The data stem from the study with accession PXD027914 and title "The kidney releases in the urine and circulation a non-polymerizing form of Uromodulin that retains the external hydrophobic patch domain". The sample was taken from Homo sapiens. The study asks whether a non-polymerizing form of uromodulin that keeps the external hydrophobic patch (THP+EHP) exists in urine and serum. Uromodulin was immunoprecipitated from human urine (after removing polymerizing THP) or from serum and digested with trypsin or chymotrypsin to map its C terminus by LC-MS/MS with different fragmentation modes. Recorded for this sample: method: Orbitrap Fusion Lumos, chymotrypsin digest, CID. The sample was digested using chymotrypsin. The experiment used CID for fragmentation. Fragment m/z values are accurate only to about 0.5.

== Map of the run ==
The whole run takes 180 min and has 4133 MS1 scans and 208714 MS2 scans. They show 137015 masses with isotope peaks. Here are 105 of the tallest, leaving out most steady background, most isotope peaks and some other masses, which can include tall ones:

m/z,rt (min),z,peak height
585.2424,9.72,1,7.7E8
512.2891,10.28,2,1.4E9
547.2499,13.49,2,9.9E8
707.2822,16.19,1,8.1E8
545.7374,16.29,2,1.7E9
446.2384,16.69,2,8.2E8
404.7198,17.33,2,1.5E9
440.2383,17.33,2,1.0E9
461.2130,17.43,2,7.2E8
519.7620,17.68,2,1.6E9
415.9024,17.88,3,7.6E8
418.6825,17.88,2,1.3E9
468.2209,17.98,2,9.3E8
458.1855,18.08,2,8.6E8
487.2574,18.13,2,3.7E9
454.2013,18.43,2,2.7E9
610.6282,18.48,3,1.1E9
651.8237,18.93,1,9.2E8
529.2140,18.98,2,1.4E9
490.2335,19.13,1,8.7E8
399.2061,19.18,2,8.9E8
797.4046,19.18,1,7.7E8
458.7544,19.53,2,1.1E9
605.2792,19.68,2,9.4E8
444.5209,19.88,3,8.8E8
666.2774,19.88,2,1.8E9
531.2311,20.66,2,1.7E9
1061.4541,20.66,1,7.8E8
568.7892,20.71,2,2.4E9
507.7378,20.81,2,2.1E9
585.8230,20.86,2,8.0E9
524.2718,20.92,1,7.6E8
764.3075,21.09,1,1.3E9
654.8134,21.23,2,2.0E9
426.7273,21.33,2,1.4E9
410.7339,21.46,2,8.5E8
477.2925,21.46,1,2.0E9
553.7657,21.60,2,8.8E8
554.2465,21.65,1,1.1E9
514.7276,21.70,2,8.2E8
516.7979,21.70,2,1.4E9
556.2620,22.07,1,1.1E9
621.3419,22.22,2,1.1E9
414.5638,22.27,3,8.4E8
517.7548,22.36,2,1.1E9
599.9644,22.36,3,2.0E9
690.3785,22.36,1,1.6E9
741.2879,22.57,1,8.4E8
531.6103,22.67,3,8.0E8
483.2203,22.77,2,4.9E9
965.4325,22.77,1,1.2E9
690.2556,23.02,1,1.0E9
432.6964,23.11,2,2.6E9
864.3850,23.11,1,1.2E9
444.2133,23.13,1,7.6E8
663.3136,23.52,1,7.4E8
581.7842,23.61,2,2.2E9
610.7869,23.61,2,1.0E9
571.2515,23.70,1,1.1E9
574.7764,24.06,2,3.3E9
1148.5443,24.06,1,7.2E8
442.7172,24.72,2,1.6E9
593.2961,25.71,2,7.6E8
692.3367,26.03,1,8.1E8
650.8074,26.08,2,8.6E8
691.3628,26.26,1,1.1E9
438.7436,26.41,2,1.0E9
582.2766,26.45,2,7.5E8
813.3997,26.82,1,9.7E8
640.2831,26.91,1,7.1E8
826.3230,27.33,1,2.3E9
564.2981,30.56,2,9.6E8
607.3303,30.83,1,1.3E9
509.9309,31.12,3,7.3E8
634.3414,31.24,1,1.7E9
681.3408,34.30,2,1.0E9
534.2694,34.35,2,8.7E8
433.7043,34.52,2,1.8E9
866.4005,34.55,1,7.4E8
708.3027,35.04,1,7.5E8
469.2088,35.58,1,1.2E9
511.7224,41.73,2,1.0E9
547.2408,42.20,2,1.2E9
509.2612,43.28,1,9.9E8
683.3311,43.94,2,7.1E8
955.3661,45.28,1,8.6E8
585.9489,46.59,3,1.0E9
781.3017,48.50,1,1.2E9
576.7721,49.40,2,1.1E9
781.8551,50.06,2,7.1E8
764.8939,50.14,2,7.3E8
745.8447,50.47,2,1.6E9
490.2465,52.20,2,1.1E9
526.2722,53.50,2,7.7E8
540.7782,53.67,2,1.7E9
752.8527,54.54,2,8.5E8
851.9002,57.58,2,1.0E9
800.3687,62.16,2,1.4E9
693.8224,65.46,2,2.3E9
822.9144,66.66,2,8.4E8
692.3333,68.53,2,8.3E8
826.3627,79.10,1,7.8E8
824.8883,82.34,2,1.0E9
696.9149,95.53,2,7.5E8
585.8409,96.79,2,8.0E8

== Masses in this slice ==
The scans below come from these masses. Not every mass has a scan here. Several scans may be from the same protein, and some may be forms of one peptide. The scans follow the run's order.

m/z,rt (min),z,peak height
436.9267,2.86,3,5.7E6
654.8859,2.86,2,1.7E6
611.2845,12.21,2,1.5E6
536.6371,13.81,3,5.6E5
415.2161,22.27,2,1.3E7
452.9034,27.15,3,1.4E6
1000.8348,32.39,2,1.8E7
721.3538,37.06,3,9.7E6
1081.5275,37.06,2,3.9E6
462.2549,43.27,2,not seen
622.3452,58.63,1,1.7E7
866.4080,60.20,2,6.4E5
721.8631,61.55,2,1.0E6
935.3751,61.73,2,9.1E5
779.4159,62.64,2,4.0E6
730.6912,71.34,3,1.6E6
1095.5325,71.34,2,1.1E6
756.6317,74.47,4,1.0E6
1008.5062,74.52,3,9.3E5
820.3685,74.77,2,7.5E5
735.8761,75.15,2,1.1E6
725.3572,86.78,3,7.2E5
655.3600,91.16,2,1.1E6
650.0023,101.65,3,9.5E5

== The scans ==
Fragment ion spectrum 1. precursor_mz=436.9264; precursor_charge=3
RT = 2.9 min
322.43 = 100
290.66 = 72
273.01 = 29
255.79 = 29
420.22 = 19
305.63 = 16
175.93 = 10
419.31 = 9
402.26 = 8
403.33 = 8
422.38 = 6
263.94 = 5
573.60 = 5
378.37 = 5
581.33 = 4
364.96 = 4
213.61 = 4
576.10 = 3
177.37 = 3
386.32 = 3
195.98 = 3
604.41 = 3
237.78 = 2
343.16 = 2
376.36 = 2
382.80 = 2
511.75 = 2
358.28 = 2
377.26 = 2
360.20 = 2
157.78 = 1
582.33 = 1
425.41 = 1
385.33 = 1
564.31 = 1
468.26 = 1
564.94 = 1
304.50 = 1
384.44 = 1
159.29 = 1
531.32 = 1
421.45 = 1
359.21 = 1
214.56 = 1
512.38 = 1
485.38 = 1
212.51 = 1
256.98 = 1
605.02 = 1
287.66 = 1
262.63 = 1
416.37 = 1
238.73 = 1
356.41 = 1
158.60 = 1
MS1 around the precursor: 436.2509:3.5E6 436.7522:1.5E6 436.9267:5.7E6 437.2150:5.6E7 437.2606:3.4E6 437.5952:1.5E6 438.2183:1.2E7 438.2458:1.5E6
Fragment annotation:
b7++ 364.96
y10++ 576.10
y5 581.33
y5 isotope 582.33
y11++ 604.41
Suggested sequence: TGKKNAKIKTGY (0.99)

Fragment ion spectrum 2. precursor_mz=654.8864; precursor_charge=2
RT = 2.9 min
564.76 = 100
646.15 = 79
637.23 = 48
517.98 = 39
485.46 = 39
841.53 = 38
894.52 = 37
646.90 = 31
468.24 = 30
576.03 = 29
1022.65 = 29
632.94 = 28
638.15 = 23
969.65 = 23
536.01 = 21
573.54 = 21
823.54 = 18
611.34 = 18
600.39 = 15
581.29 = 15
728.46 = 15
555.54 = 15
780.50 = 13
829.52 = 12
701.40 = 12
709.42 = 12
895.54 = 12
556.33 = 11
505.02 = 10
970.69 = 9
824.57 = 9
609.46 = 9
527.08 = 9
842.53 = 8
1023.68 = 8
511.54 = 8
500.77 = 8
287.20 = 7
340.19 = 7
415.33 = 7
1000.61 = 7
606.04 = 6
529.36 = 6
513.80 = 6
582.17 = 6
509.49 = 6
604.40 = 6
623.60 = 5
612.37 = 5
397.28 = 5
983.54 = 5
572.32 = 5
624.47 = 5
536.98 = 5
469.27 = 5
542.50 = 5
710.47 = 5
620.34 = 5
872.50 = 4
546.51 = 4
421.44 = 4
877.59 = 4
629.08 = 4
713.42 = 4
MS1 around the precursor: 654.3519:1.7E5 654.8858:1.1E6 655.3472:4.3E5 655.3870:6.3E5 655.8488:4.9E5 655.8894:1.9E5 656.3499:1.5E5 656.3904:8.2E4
The same neutral mass as scan 1, in a different charge state and at about the same time. Recurring here: that scan's y5, y10++ and y11++.
Fragment annotation:
b3 287.20
y3 340.19
b4-H2O 397.28
b4 415.33
y4 468.24
y4 isotope 469.27
b9++ 485.46
b5 529.36
b10++ 536.01
a6 572.32
y10++ 576.03
y5 581.29
y5 isotope 582.17
b6 600.39
y11++ 604.40
parent-H2O++ 646.15
y6 709.42
b7 728.46
y7 780.50
b8-H2O 823.54
b8-H2O isotope 824.57
b8 841.53
b8 isotope 842.53
y8 894.52
y8 isotope 895.54
b9 969.65
b9 isotope 970.69
y9 1022.65
y9 isotope 1023.68
Suggested sequence: TGKKNAKIKTGY (0.99)

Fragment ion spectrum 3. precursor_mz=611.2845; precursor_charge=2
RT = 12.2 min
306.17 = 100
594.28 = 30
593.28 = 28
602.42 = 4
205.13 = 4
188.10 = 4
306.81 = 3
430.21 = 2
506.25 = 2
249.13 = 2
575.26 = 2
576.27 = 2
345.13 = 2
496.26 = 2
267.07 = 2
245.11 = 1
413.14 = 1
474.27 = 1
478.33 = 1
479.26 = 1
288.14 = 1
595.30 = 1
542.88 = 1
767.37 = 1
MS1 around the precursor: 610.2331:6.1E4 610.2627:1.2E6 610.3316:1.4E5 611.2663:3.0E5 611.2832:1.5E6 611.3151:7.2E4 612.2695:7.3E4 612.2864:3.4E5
Fragment annotation: no assignments
Suggested sequence: no reliable match

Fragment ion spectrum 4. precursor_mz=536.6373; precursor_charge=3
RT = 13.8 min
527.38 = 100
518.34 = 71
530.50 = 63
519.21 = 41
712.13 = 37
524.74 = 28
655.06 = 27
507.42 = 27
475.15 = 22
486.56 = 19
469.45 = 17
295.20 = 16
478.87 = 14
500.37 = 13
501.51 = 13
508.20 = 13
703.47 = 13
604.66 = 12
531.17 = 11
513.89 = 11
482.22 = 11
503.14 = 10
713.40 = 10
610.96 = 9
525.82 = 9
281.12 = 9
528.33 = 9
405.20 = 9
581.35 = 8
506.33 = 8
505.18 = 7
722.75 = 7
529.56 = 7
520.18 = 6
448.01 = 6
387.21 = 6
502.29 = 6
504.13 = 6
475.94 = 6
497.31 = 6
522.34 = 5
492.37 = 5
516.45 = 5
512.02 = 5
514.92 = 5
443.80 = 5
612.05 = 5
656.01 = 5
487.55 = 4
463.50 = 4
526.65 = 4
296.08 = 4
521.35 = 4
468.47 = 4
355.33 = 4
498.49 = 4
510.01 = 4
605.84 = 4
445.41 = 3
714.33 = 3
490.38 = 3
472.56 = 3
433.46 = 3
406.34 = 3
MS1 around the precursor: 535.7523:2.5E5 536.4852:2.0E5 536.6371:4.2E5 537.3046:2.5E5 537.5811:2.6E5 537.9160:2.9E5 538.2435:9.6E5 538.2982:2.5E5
Fragment annotation:
b3-H2O 281.12
y13+++ 475.15
b10++ 513.89
parent-H2O+++ 530.50
y5 581.35
y11++ 604.66
y12++ 655.06
y13++ 712.13
b7 or b14++ 713.40
Suggested sequence: SPNTGKKNAKIKTGY isolated at M+1 (0.99)

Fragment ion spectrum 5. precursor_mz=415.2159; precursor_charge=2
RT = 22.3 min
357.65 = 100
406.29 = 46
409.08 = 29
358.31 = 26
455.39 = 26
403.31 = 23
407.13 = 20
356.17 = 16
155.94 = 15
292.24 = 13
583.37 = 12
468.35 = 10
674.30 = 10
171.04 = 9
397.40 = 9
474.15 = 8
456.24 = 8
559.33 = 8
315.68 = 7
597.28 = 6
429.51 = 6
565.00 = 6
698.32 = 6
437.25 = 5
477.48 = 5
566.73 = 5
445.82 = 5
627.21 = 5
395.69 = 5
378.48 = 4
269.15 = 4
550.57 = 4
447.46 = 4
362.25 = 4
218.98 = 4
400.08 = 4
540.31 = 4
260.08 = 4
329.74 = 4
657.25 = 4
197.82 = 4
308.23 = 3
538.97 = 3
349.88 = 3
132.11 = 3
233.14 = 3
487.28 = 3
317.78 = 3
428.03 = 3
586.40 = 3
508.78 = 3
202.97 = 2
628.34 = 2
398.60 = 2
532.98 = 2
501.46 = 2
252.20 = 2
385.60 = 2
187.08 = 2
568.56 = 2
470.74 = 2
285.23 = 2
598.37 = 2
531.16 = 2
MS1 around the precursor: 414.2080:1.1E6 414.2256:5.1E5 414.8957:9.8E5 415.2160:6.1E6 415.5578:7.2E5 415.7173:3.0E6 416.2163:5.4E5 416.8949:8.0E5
Fragment annotation:
y1 132.11
b2 171.04
y3 356.17
parent-H2O++ 406.29
y4-H2O 437.25
y4 455.39
b5 474.15
a6 583.37
Suggested sequence: LGM(+15.99)GVHSL (0.35) / MAGHTISL (0.15)
More than one peptide fits the precursor and some of the fragments.

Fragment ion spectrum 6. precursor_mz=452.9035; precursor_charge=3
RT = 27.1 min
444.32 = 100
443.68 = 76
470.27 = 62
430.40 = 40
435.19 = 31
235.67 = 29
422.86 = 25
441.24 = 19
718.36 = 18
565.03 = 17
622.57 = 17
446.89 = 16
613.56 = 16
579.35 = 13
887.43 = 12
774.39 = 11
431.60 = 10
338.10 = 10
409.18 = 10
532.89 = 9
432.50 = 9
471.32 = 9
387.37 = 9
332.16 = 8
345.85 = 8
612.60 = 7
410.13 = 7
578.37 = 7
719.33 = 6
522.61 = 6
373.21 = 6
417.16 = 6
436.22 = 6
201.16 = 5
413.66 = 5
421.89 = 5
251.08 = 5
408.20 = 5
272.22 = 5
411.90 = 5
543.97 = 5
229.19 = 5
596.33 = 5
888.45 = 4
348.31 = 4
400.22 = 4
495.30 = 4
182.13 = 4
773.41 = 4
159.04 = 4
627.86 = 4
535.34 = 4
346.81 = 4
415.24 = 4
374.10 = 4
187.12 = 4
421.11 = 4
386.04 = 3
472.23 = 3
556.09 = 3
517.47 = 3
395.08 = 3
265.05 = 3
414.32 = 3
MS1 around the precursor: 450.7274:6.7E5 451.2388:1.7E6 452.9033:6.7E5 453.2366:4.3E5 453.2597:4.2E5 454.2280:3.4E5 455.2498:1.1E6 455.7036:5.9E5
Fragment annotation:
a2 201.16
b2 229.19
y4++ 235.67
y2 272.22
y3 373.21
b8-H2O++ 435.19
b8++ 444.32
parent-H2O+++ 446.89
y4 470.27
y4 isotope 471.32
y10++ 565.03
y11-H2O++ 613.56
y11++ 622.57
b7 774.39
b8 887.43
b8 isotope 888.45
Suggested sequence: IDC(+57.02)KAEGIPTPR (0.99)

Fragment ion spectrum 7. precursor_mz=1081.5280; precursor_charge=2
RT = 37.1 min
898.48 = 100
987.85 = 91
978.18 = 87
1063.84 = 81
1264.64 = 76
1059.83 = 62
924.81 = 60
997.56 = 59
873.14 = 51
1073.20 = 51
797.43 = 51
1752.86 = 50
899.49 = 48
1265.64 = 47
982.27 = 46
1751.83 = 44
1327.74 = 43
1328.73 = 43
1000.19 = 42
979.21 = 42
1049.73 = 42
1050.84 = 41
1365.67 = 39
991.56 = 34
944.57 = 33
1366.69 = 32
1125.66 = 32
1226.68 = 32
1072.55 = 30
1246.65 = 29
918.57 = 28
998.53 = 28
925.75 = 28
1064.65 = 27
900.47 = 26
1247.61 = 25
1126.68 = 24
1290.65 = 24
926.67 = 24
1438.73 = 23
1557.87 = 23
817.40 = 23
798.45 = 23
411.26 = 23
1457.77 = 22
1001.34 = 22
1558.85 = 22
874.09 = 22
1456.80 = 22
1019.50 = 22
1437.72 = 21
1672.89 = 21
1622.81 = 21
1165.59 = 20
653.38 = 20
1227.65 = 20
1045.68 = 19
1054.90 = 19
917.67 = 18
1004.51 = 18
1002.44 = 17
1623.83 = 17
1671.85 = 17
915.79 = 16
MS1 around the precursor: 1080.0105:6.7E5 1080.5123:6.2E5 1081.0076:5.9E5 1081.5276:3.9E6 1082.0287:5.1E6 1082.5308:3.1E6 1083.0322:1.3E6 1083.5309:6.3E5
Fragment annotation:
y3 411.26
y5 653.38
y7 797.43
y7 isotope 798.45
b9-H2O 817.40
y8 898.48
y8 isotope 899.49
y17++ 915.79
y19++ 987.85
y9 997.56
y9 isotope 998.53
b11-H2O 1019.50
parent-H2O++ 1072.55
y10 1125.66
y10 isotope 1126.68
b12 1165.59
y11 1226.68
y11 isotope 1227.65
b13-H2O 1246.65
b13 1264.64
b13 isotope 1265.64
y12 1327.74
y12 isotope 1328.73
b14 1365.67
b14 isotope 1366.69
y13-H2O 1438.73
y13 1456.80
y13 isotope 1457.77
y14 1557.87
y14 isotope 1558.85
b17 1622.81
b17 isotope 1623.83
y15 1671.85
y15 isotope 1672.89
b18 1751.83
b18 isotope 1752.86
Suggested sequence: TSSGSANTETTKVTGSLETKY (0.99)

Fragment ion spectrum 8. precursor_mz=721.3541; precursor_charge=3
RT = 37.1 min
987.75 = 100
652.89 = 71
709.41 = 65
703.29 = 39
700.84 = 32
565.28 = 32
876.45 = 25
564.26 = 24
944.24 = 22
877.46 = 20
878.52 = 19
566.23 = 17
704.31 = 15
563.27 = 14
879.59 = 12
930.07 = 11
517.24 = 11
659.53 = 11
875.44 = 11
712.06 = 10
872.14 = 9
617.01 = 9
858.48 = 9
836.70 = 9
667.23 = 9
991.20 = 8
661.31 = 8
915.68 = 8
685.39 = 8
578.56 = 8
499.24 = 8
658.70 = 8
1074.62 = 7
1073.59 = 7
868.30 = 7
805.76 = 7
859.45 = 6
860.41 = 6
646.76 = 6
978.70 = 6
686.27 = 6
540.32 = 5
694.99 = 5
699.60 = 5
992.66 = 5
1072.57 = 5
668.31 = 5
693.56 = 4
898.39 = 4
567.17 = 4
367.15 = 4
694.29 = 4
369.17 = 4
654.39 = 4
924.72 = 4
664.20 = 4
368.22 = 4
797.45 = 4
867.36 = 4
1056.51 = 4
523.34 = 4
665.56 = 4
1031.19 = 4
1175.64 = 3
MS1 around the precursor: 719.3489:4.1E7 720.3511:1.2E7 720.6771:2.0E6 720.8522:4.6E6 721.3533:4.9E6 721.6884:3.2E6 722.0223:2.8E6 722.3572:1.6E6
Same neutral mass as scan 7, at another charge and at about the same time. Recurring here: scan 7's y7, y8, y17++ and y19++.
Fragment annotation:
y4 540.32
y10++ 563.27
b20+++ 661.31
b15-H2O++ or b15-NH3++ 703.29
b15++ 712.06
y7 797.45
y15++ 836.70
y16++ 872.14
b18++ 876.45
y8 898.39
y17++ 915.68
y18++ 944.24
y19++ 987.75
b20++ 991.20
y20++ 1031.19
Suggested sequence: TSSGSANTETTKVTGSLETKY (0.99)

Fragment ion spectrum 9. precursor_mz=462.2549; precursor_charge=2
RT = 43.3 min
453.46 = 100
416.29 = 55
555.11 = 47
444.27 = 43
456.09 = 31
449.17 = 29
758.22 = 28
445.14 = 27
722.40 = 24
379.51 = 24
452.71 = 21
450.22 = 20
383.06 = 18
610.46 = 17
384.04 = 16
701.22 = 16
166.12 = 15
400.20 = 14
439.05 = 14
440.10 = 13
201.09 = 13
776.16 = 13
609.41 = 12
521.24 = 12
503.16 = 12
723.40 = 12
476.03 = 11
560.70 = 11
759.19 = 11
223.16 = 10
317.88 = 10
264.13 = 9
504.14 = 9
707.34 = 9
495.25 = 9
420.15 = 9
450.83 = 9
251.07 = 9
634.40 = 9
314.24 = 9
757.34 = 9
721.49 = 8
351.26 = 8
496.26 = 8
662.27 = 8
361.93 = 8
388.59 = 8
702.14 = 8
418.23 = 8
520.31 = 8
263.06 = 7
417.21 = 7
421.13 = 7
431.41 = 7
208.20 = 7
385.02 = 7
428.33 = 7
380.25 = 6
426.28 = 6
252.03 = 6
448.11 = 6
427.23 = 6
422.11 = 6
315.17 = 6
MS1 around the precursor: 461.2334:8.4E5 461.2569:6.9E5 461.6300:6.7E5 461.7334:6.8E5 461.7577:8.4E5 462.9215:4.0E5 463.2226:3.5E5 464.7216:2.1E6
Fragment annotation:
y1 166.12
b2 201.09
y2 223.16
y3 351.26
parent-H2O++ 453.46
b4-H2O 456.09
b5-H2O 555.11
b6 701.22
b6 isotope 702.14
b7 758.22
b7 isotope 759.19
Suggested sequence: VTC(+57.02)LVKGF (0.75) / ISLKVC(+57.02)GF (0.05)
More than one peptide fits the precursor and some of the fragments.

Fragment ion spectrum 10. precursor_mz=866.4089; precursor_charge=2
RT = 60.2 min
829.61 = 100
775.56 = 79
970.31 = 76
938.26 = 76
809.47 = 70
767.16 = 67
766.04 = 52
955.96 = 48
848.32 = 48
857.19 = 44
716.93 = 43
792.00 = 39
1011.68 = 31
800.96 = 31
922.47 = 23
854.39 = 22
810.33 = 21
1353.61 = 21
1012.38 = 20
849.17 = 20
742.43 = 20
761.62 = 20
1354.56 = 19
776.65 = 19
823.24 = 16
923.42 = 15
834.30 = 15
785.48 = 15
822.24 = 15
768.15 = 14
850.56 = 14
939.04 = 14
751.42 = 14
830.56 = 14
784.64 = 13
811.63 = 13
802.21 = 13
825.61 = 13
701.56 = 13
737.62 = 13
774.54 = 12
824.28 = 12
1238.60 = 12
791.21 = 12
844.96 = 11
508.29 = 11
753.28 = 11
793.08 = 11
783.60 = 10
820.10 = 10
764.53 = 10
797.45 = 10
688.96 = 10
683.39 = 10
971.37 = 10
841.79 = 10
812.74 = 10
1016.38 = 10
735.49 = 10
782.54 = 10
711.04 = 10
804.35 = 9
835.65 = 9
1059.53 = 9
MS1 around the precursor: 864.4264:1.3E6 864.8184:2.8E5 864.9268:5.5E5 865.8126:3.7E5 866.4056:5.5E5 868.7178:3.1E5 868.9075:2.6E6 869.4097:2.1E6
Fragment annotation:
y13++ 737.62
y6-NH3 751.42
b15++ 775.56
b8 809.47
b8 isotope 810.33
y7 825.61
parent-H2O++ 857.19
y8 922.47
y8 isotope 923.42
y9 1059.53
b12 1238.60
b13 1353.61
b13 isotope 1354.56
Suggested sequence: GAELDADHPGFKDPVY isolated at M+1 (0.99)

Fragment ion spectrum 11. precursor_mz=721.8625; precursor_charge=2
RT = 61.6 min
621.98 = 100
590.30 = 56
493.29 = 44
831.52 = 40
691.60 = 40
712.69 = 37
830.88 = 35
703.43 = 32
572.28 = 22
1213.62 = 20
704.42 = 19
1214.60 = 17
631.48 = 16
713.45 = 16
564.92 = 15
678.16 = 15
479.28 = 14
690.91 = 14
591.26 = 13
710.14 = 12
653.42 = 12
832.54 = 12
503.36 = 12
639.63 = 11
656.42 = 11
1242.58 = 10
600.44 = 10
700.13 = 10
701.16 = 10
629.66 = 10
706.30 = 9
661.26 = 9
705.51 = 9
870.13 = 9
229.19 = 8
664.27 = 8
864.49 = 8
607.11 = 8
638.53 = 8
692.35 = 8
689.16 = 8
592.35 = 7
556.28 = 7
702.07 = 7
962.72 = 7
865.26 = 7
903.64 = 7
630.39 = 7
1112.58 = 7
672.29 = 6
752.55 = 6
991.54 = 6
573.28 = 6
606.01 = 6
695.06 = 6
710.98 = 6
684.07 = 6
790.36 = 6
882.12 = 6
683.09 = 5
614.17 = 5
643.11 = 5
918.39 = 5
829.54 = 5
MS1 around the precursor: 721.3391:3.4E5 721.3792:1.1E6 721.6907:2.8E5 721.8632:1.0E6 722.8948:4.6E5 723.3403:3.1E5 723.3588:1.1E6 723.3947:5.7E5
Fragment annotation:
y11++ 621.98
b12++ 631.48
b6 653.42
y6 691.60
parent-H2O++ 712.69
b7 752.55
y7 790.36
y8 918.39
y11 1242.58
Suggested sequence: SIPKVQVSDSGYY (0.99)

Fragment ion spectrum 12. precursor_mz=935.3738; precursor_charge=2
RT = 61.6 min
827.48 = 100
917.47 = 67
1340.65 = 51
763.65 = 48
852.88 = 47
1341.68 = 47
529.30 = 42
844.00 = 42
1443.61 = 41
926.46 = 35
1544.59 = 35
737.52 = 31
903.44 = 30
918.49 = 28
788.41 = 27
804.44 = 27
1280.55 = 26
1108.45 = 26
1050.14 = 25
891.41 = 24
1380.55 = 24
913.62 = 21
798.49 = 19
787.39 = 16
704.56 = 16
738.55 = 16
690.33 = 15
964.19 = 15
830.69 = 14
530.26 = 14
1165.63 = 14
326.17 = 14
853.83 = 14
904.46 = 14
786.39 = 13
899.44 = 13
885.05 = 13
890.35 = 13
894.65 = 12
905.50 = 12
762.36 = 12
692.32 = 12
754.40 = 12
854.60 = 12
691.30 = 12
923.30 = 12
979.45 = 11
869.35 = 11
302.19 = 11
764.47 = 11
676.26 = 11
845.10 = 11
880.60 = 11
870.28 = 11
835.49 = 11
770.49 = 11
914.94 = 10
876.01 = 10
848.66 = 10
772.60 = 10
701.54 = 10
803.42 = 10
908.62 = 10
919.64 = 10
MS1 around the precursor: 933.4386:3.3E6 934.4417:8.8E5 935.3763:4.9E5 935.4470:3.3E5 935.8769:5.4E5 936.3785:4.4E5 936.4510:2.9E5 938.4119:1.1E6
Fragment annotation:
y2 326.17
b5-H2O 529.30
b6-H2O 676.26
y6 762.36
b14++ or y14-H2O++ 852.88
y7 891.41
parent-H2O++ 926.46
b8 979.45
b9 1108.45
b10 1165.63
b11 1280.55
y11 1380.55
b12 1443.61
b13 1544.59
Suggested sequence: FNEVGM(+15.99)REEGDYTC(+57.02)F (0.99)

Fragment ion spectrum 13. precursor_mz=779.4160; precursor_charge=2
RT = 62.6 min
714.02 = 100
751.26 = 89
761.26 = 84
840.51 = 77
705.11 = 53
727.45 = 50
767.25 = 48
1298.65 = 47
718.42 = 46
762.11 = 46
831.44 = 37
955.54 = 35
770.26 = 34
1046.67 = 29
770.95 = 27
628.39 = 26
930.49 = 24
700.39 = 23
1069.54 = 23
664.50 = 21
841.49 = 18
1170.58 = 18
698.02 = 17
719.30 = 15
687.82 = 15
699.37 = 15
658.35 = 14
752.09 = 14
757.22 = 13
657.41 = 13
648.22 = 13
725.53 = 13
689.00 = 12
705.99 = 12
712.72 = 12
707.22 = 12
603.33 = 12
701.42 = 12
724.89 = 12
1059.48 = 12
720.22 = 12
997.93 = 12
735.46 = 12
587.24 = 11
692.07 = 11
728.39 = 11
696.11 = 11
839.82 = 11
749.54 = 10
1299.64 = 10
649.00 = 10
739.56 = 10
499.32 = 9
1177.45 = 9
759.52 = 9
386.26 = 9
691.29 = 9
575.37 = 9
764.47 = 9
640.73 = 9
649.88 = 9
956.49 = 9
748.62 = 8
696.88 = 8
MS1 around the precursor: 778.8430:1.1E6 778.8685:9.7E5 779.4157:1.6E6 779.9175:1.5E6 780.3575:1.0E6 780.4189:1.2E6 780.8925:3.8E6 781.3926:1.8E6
Fragment annotation:
b3 386.26
b4 499.32
y5 603.33
b5 628.39
y6-H2O 700.39
y6-H2O isotope 701.42
b12++ 714.02
y6 718.42
y6 isotope 719.30
b6 727.45
b6 isotope 728.39
parent-H2O++ 770.26
y7 831.44
b7 840.51
b7 isotope 841.49
y8 930.49
b8 955.54
b8 isotope 956.49
y9 1059.48
b9 1069.54
b10 1170.58
b11 1298.65
b11 isotope 1299.64
Suggested sequence: TQRIEVLDNTQQL (0.99)

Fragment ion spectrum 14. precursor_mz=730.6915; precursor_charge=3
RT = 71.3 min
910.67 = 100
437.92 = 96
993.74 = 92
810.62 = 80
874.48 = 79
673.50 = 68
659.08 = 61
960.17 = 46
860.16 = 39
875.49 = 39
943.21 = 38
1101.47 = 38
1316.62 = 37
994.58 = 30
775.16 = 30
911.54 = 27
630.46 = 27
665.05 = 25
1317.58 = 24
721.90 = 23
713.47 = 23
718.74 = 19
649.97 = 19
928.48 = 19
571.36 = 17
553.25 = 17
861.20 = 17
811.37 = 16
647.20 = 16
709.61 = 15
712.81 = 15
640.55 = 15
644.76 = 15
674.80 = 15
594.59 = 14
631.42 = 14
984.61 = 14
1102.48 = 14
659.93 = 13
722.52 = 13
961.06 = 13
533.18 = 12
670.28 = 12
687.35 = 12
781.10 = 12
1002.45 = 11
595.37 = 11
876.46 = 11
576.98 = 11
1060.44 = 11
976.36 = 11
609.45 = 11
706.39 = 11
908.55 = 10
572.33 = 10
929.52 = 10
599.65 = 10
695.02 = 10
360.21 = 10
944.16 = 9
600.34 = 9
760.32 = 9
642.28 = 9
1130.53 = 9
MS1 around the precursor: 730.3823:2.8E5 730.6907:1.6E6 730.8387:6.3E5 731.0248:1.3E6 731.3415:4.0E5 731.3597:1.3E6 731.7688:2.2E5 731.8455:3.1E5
Fragment annotation:
y7++ 437.92
y4 533.18
b6-H2O 553.25
b6 571.36
b12++ 594.59
y5 or y11++ 630.46
y17+++ 640.55
b7 642.28
b13-H2O++ 649.97
b13++ 659.08
y18+++ 673.50
y12++ 695.02
y6-NH3 760.32
y13++ 775.16
b15++ 781.10
y14++ 810.62
y15++ 860.16
y7 874.48
y7 isotope 875.49
y16++ 910.67
b18++ 943.21
y17++ 960.17
b19++ 993.74
b10 1002.45
y9 1060.44
b11 1130.53
b13 1316.62
b13 isotope 1317.58
Suggested sequence: GDVVTVAC(+57.02)EAKGEPM(+15.99)PKVTW (0.99)

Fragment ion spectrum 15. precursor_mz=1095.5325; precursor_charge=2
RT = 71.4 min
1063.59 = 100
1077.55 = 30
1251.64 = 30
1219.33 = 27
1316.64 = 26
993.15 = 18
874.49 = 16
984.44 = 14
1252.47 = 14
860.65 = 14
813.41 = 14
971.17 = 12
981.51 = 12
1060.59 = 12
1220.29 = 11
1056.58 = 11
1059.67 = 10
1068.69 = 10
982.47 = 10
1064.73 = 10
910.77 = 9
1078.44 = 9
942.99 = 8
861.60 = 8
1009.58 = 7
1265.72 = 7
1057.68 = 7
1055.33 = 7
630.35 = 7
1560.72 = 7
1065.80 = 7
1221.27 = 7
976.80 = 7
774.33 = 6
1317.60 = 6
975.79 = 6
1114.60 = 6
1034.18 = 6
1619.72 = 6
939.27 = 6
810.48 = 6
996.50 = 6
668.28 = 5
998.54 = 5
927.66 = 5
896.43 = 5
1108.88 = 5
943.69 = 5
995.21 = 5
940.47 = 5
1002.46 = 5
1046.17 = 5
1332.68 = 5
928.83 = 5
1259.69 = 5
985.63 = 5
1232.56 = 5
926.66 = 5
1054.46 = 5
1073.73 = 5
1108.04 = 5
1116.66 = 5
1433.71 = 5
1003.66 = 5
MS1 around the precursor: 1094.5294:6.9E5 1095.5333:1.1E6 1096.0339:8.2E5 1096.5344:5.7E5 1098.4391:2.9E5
Same neutral mass as scan 14, in a different charge state and at about the same time. Recurring here: that scan's b10, b13, b18++, y7, y9, y14++ and y16++.
Fragment annotation:
y5 630.35
a8 774.33
y14++ 810.48
y7 874.49
y16++ 910.77
b18++ 942.99
b10-H2O 984.44
b10 1002.46
y18++ 1009.58
y9 1060.59
y11 1259.69
b13 1316.64
b13 isotope 1317.60
b15 1560.72
y14 1619.72
Suggested sequence: GDVVTVAC(+57.02)EAKGEPM(+15.99)PKVTW (0.99)

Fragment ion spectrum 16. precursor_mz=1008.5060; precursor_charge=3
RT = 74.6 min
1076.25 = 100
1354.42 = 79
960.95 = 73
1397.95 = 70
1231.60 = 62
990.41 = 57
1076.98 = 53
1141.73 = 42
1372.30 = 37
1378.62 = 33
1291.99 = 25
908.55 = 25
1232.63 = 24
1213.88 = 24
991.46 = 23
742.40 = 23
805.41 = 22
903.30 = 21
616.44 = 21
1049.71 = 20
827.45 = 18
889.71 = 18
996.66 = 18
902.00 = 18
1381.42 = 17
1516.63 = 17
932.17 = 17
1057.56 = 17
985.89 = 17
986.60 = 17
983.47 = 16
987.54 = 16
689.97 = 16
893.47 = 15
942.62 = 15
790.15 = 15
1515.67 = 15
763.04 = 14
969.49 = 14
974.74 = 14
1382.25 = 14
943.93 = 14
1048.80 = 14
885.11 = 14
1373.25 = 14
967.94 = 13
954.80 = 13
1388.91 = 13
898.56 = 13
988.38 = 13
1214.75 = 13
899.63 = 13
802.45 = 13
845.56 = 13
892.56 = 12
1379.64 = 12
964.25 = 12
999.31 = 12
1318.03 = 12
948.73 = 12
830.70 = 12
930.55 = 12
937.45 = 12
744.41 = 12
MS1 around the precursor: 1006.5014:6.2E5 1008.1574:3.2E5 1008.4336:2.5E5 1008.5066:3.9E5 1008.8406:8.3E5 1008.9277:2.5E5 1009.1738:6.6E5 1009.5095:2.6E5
Fragment annotation:
y5 616.44
y12++ 689.97
b7 742.40
y14++ 790.15
y8-H2O 827.45
y8 845.56
y19++ 1048.80
y21++ 1141.73
y11 1231.60
y11 isotope 1232.63
y25++ 1354.42
b26-H2O++ 1372.30
y12 1378.62
y12 isotope 1379.64
b26++ 1381.42
y26++ 1397.95
Suggested sequence: TKSPQTVSVTAETDTVFPC(+57.02)EATGKPKPF (0.90)

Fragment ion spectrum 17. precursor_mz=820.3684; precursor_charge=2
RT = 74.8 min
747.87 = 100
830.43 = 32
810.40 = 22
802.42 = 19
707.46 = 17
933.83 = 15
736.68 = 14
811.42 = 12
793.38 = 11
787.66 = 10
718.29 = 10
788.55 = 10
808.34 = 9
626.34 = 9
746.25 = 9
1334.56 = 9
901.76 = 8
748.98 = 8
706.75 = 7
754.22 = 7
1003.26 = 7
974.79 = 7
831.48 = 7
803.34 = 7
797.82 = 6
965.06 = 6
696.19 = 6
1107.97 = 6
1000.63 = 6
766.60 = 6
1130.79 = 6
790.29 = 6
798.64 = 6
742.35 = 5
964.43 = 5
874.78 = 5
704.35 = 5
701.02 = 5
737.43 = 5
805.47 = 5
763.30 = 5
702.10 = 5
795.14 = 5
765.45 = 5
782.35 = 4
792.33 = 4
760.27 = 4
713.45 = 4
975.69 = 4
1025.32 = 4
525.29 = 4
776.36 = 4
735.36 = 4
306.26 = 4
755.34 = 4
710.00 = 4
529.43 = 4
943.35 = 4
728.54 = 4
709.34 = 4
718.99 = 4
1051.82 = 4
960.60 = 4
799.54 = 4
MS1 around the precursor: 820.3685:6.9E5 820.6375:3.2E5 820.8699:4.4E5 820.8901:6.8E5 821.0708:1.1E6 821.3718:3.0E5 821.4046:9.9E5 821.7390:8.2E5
Fragment annotation:
y2 306.26
b13++ 718.29
b7-H2O 792.33
b7-NH3 793.38
b7 810.40
y7 830.43
y7 isotope 831.48
y9 1000.63
b12 1334.56
Suggested sequence: NC(+57.02)M(+15.99)AM(+15.99)GIPKADITW (0.90)

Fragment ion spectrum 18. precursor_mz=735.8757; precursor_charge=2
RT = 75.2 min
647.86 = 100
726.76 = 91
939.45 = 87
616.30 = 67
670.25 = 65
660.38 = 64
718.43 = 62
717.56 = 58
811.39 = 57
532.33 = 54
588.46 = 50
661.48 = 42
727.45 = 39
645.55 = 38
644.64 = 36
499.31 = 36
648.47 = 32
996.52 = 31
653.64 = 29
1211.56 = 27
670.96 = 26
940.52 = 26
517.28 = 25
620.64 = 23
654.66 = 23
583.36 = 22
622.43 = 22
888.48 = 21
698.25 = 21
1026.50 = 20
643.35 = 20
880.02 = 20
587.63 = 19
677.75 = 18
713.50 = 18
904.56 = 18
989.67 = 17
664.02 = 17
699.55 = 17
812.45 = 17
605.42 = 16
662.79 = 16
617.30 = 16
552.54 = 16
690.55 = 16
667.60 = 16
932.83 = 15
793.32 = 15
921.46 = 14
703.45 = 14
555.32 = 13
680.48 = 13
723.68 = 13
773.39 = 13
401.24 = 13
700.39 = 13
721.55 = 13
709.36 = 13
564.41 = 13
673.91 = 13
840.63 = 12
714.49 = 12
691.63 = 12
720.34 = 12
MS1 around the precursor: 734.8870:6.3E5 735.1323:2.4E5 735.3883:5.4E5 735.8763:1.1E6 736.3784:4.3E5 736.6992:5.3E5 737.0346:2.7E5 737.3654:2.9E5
Fragment annotation:
y5 532.33
a6 555.32
b6 583.36
y6 660.38
b7 698.25
parent-H2O++ 726.76
y7 773.39
b8-H2O 793.32
b8 811.39
b8 isotope 812.45
y8 888.48
b9-H2O 921.46
b9 939.45
b9 isotope 940.52
b10 1026.50
b12 1211.56
Suggested sequence: VLPN(+0.98)GTDLQSGQQL (0.90)

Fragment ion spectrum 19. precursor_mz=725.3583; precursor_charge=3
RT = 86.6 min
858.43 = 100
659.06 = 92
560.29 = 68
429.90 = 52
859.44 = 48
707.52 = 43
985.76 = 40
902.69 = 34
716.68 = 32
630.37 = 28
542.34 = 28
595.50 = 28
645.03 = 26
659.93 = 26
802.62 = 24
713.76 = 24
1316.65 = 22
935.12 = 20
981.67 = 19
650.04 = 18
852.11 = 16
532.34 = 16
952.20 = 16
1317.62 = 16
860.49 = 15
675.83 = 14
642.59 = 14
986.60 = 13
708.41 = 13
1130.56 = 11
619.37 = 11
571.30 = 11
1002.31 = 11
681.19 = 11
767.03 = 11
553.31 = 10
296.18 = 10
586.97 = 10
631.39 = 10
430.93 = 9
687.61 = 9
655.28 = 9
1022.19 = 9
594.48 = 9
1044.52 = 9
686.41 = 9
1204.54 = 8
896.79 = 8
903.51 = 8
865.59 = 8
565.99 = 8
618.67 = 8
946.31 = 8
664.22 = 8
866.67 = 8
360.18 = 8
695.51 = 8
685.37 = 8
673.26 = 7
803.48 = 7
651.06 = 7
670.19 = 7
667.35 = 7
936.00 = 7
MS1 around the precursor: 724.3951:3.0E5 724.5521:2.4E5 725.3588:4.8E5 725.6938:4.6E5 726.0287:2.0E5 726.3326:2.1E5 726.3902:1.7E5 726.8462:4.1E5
Against scan 15, this peptide measures about 16.00 Da lighter. Recurring here: that scan's b13 and y5. Moved by the same mass, divided by the ion's charge: that scan's b18++ to 935.12, y7 to 858.43, y9 to 1044.52, y14++ to 802.62, y16++ to 902.69.
Fragment annotation:
y7++ 429.90
b6-H2O 553.31
b11++ 565.99
b6 571.30
y10++ 586.97
b12++ 594.48
y5 630.37
y5 isotope 631.39
b13-H2O++ 650.04
b13++ 659.06
b14++ 707.52
y13++ 767.03
y14++ 802.62
y15++ 852.11
y7 858.43
y7 isotope 859.44
y16++ 902.69
b18++ 935.12
y17++ 952.20
b19++ 985.76
y9 1044.52
b11 1130.56
b13 1316.65
b13 isotope 1317.62
Suggested sequence: GDVVTVAC(+57.02)EAKGEPMPKVTW (0.99)

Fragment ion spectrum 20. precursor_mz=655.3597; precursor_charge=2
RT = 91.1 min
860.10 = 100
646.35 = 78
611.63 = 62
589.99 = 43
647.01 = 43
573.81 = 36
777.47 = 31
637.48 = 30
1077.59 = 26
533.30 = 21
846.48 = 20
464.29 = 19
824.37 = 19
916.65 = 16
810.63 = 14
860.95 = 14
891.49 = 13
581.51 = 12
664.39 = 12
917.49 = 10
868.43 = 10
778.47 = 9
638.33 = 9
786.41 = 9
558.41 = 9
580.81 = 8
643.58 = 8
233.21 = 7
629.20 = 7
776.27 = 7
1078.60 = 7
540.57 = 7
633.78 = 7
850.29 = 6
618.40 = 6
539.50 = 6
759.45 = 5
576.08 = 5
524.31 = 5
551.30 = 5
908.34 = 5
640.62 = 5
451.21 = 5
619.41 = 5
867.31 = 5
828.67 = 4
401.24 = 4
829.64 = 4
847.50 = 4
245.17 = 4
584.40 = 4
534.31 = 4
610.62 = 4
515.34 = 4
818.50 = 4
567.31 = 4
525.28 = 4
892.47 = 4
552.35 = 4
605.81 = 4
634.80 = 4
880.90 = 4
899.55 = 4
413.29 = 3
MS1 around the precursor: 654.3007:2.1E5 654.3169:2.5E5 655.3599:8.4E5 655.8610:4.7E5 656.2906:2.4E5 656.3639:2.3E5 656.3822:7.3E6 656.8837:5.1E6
Fragment annotation:
y2 233.21
y4-H2O 401.24
b4 464.29
y5-H2O 515.34
y5 or b5-H2O 533.30
b5 551.30
b11++ 589.99
b6 664.39
b7 777.47
b7 isotope 778.47
y8 846.48
y8 isotope 847.50
b8 891.49
b8 isotope 892.47
b10 1077.59
b10 isotope 1078.60
Suggested sequence: HNLVSIINGETL (0.99)

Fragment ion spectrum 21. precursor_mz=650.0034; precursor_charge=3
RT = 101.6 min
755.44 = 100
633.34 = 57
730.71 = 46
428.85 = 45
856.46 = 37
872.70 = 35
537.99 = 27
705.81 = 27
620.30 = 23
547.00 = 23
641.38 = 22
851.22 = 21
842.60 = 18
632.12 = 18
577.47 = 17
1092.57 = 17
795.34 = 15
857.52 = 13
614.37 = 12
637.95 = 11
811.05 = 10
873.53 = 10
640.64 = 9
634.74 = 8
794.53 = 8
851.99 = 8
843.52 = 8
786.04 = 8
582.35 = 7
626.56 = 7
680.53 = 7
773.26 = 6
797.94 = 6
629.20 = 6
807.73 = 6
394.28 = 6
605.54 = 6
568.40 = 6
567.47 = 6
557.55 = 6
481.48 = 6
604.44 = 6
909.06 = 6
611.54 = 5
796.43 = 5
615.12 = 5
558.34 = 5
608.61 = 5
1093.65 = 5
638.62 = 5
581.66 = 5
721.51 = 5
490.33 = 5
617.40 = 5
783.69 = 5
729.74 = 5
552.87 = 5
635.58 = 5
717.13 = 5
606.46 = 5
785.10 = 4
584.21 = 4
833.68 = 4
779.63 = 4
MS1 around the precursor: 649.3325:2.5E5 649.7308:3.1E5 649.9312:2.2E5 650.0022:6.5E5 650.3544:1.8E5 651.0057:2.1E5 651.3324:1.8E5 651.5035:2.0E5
Fragment annotation:
y8++ 428.85
b9++ 490.33
b10-H2O++ 537.99
b10++ 547.00
y11++ 577.47
y14++ 755.44
b7 795.34
b7 isotope 796.43
b16-H2O++ 842.60
y8 856.46
y8 isotope 857.52
b10 1092.57
b10 isotope 1093.65
Suggested sequence: MIHGNEIPSIPDGALRDL (0.98)

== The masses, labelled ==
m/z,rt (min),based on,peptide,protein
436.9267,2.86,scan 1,TGKKNAKIKTGY,VDAC1
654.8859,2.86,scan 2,TGKKNAKIKTGY,VDAC1
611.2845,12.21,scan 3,unlabelled,-
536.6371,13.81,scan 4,SPNTGKKNAKIKTGY isolated at M+1,VDAC1
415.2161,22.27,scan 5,LGM(+15.99)GVHSL (only a guess),-
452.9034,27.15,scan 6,IDC(+57.02)KAEGIPTPR,MXRA5
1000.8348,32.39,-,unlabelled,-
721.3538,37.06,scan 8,TSSGSANTETTKVTGSLETKY,VDAC1
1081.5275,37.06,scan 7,TSSGSANTETTKVTGSLETKY,VDAC1
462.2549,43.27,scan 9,VTC(+57.02)LVKGF (uncertain),-
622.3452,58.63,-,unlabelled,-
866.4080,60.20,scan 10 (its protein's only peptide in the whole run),GAELDADHPGFKDPVY isolated at M+1,PAH (rests on one peptide)
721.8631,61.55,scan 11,SIPKVQVSDSGYY,MXRA5
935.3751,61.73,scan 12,FNEVGM(+15.99)REEGDYTC(+57.02)F,MXRA5
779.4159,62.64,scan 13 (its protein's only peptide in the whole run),TQRIEVLDNTQQL,PAH (rests on one peptide)
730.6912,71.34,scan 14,GDVVTVAC(+57.02)EAKGEPM(+15.99)PKVTW,MXRA5
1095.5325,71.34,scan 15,GDVVTVAC(+57.02)EAKGEPM(+15.99)PKVTW,MXRA5
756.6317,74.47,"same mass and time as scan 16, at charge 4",TKSPQTVSVTAETDTVFPC(+57.02)EATGKPKPF,MXRA5
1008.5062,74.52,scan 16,TKSPQTVSVTAETDTVFPC(+57.02)EATGKPKPF,MXRA5
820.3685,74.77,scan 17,NC(+57.02)M(+15.99)AM(+15.99)GIPKADITW,MXRA5
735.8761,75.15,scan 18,VLPN(+0.98)GTDLQSGQQL,MXRA5
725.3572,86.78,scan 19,GDVVTVAC(+57.02)EAKGEPMPKVTW,MXRA5
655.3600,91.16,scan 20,HNLVSIINGETL,MXRA5
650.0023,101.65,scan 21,MIHGNEIPSIPDGALRDL,MXRA5

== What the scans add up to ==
- Scans 1, 2, 4, 7 and 8: 3 peptides of Non-selective voltage-gated ion channel VDAC1 (VDAC1, P21796). These scans cover residues 42-62 and 104-118 of its 283 residues.
- Scans 6, 11, 12, 14, 15, 16, 17, 18, 19, 20 and 21: 9 peptides of Matrix-remodeling-associated protein 5 (MXRA5, Q9NR99). These scans cover residues 85-102, 637-649, 1857-1884, 2311-2325, 2361-2380, 2464-2475, 2577-2590, 2644-2655 and 2754-2767 of its 2828 residues.
- Scans 10 and 13: 2 peptides of Phenylalanine-4-hydroxylase (PAH, P00439). These scans cover residues 139-154 and 418-430 of its 452 residues.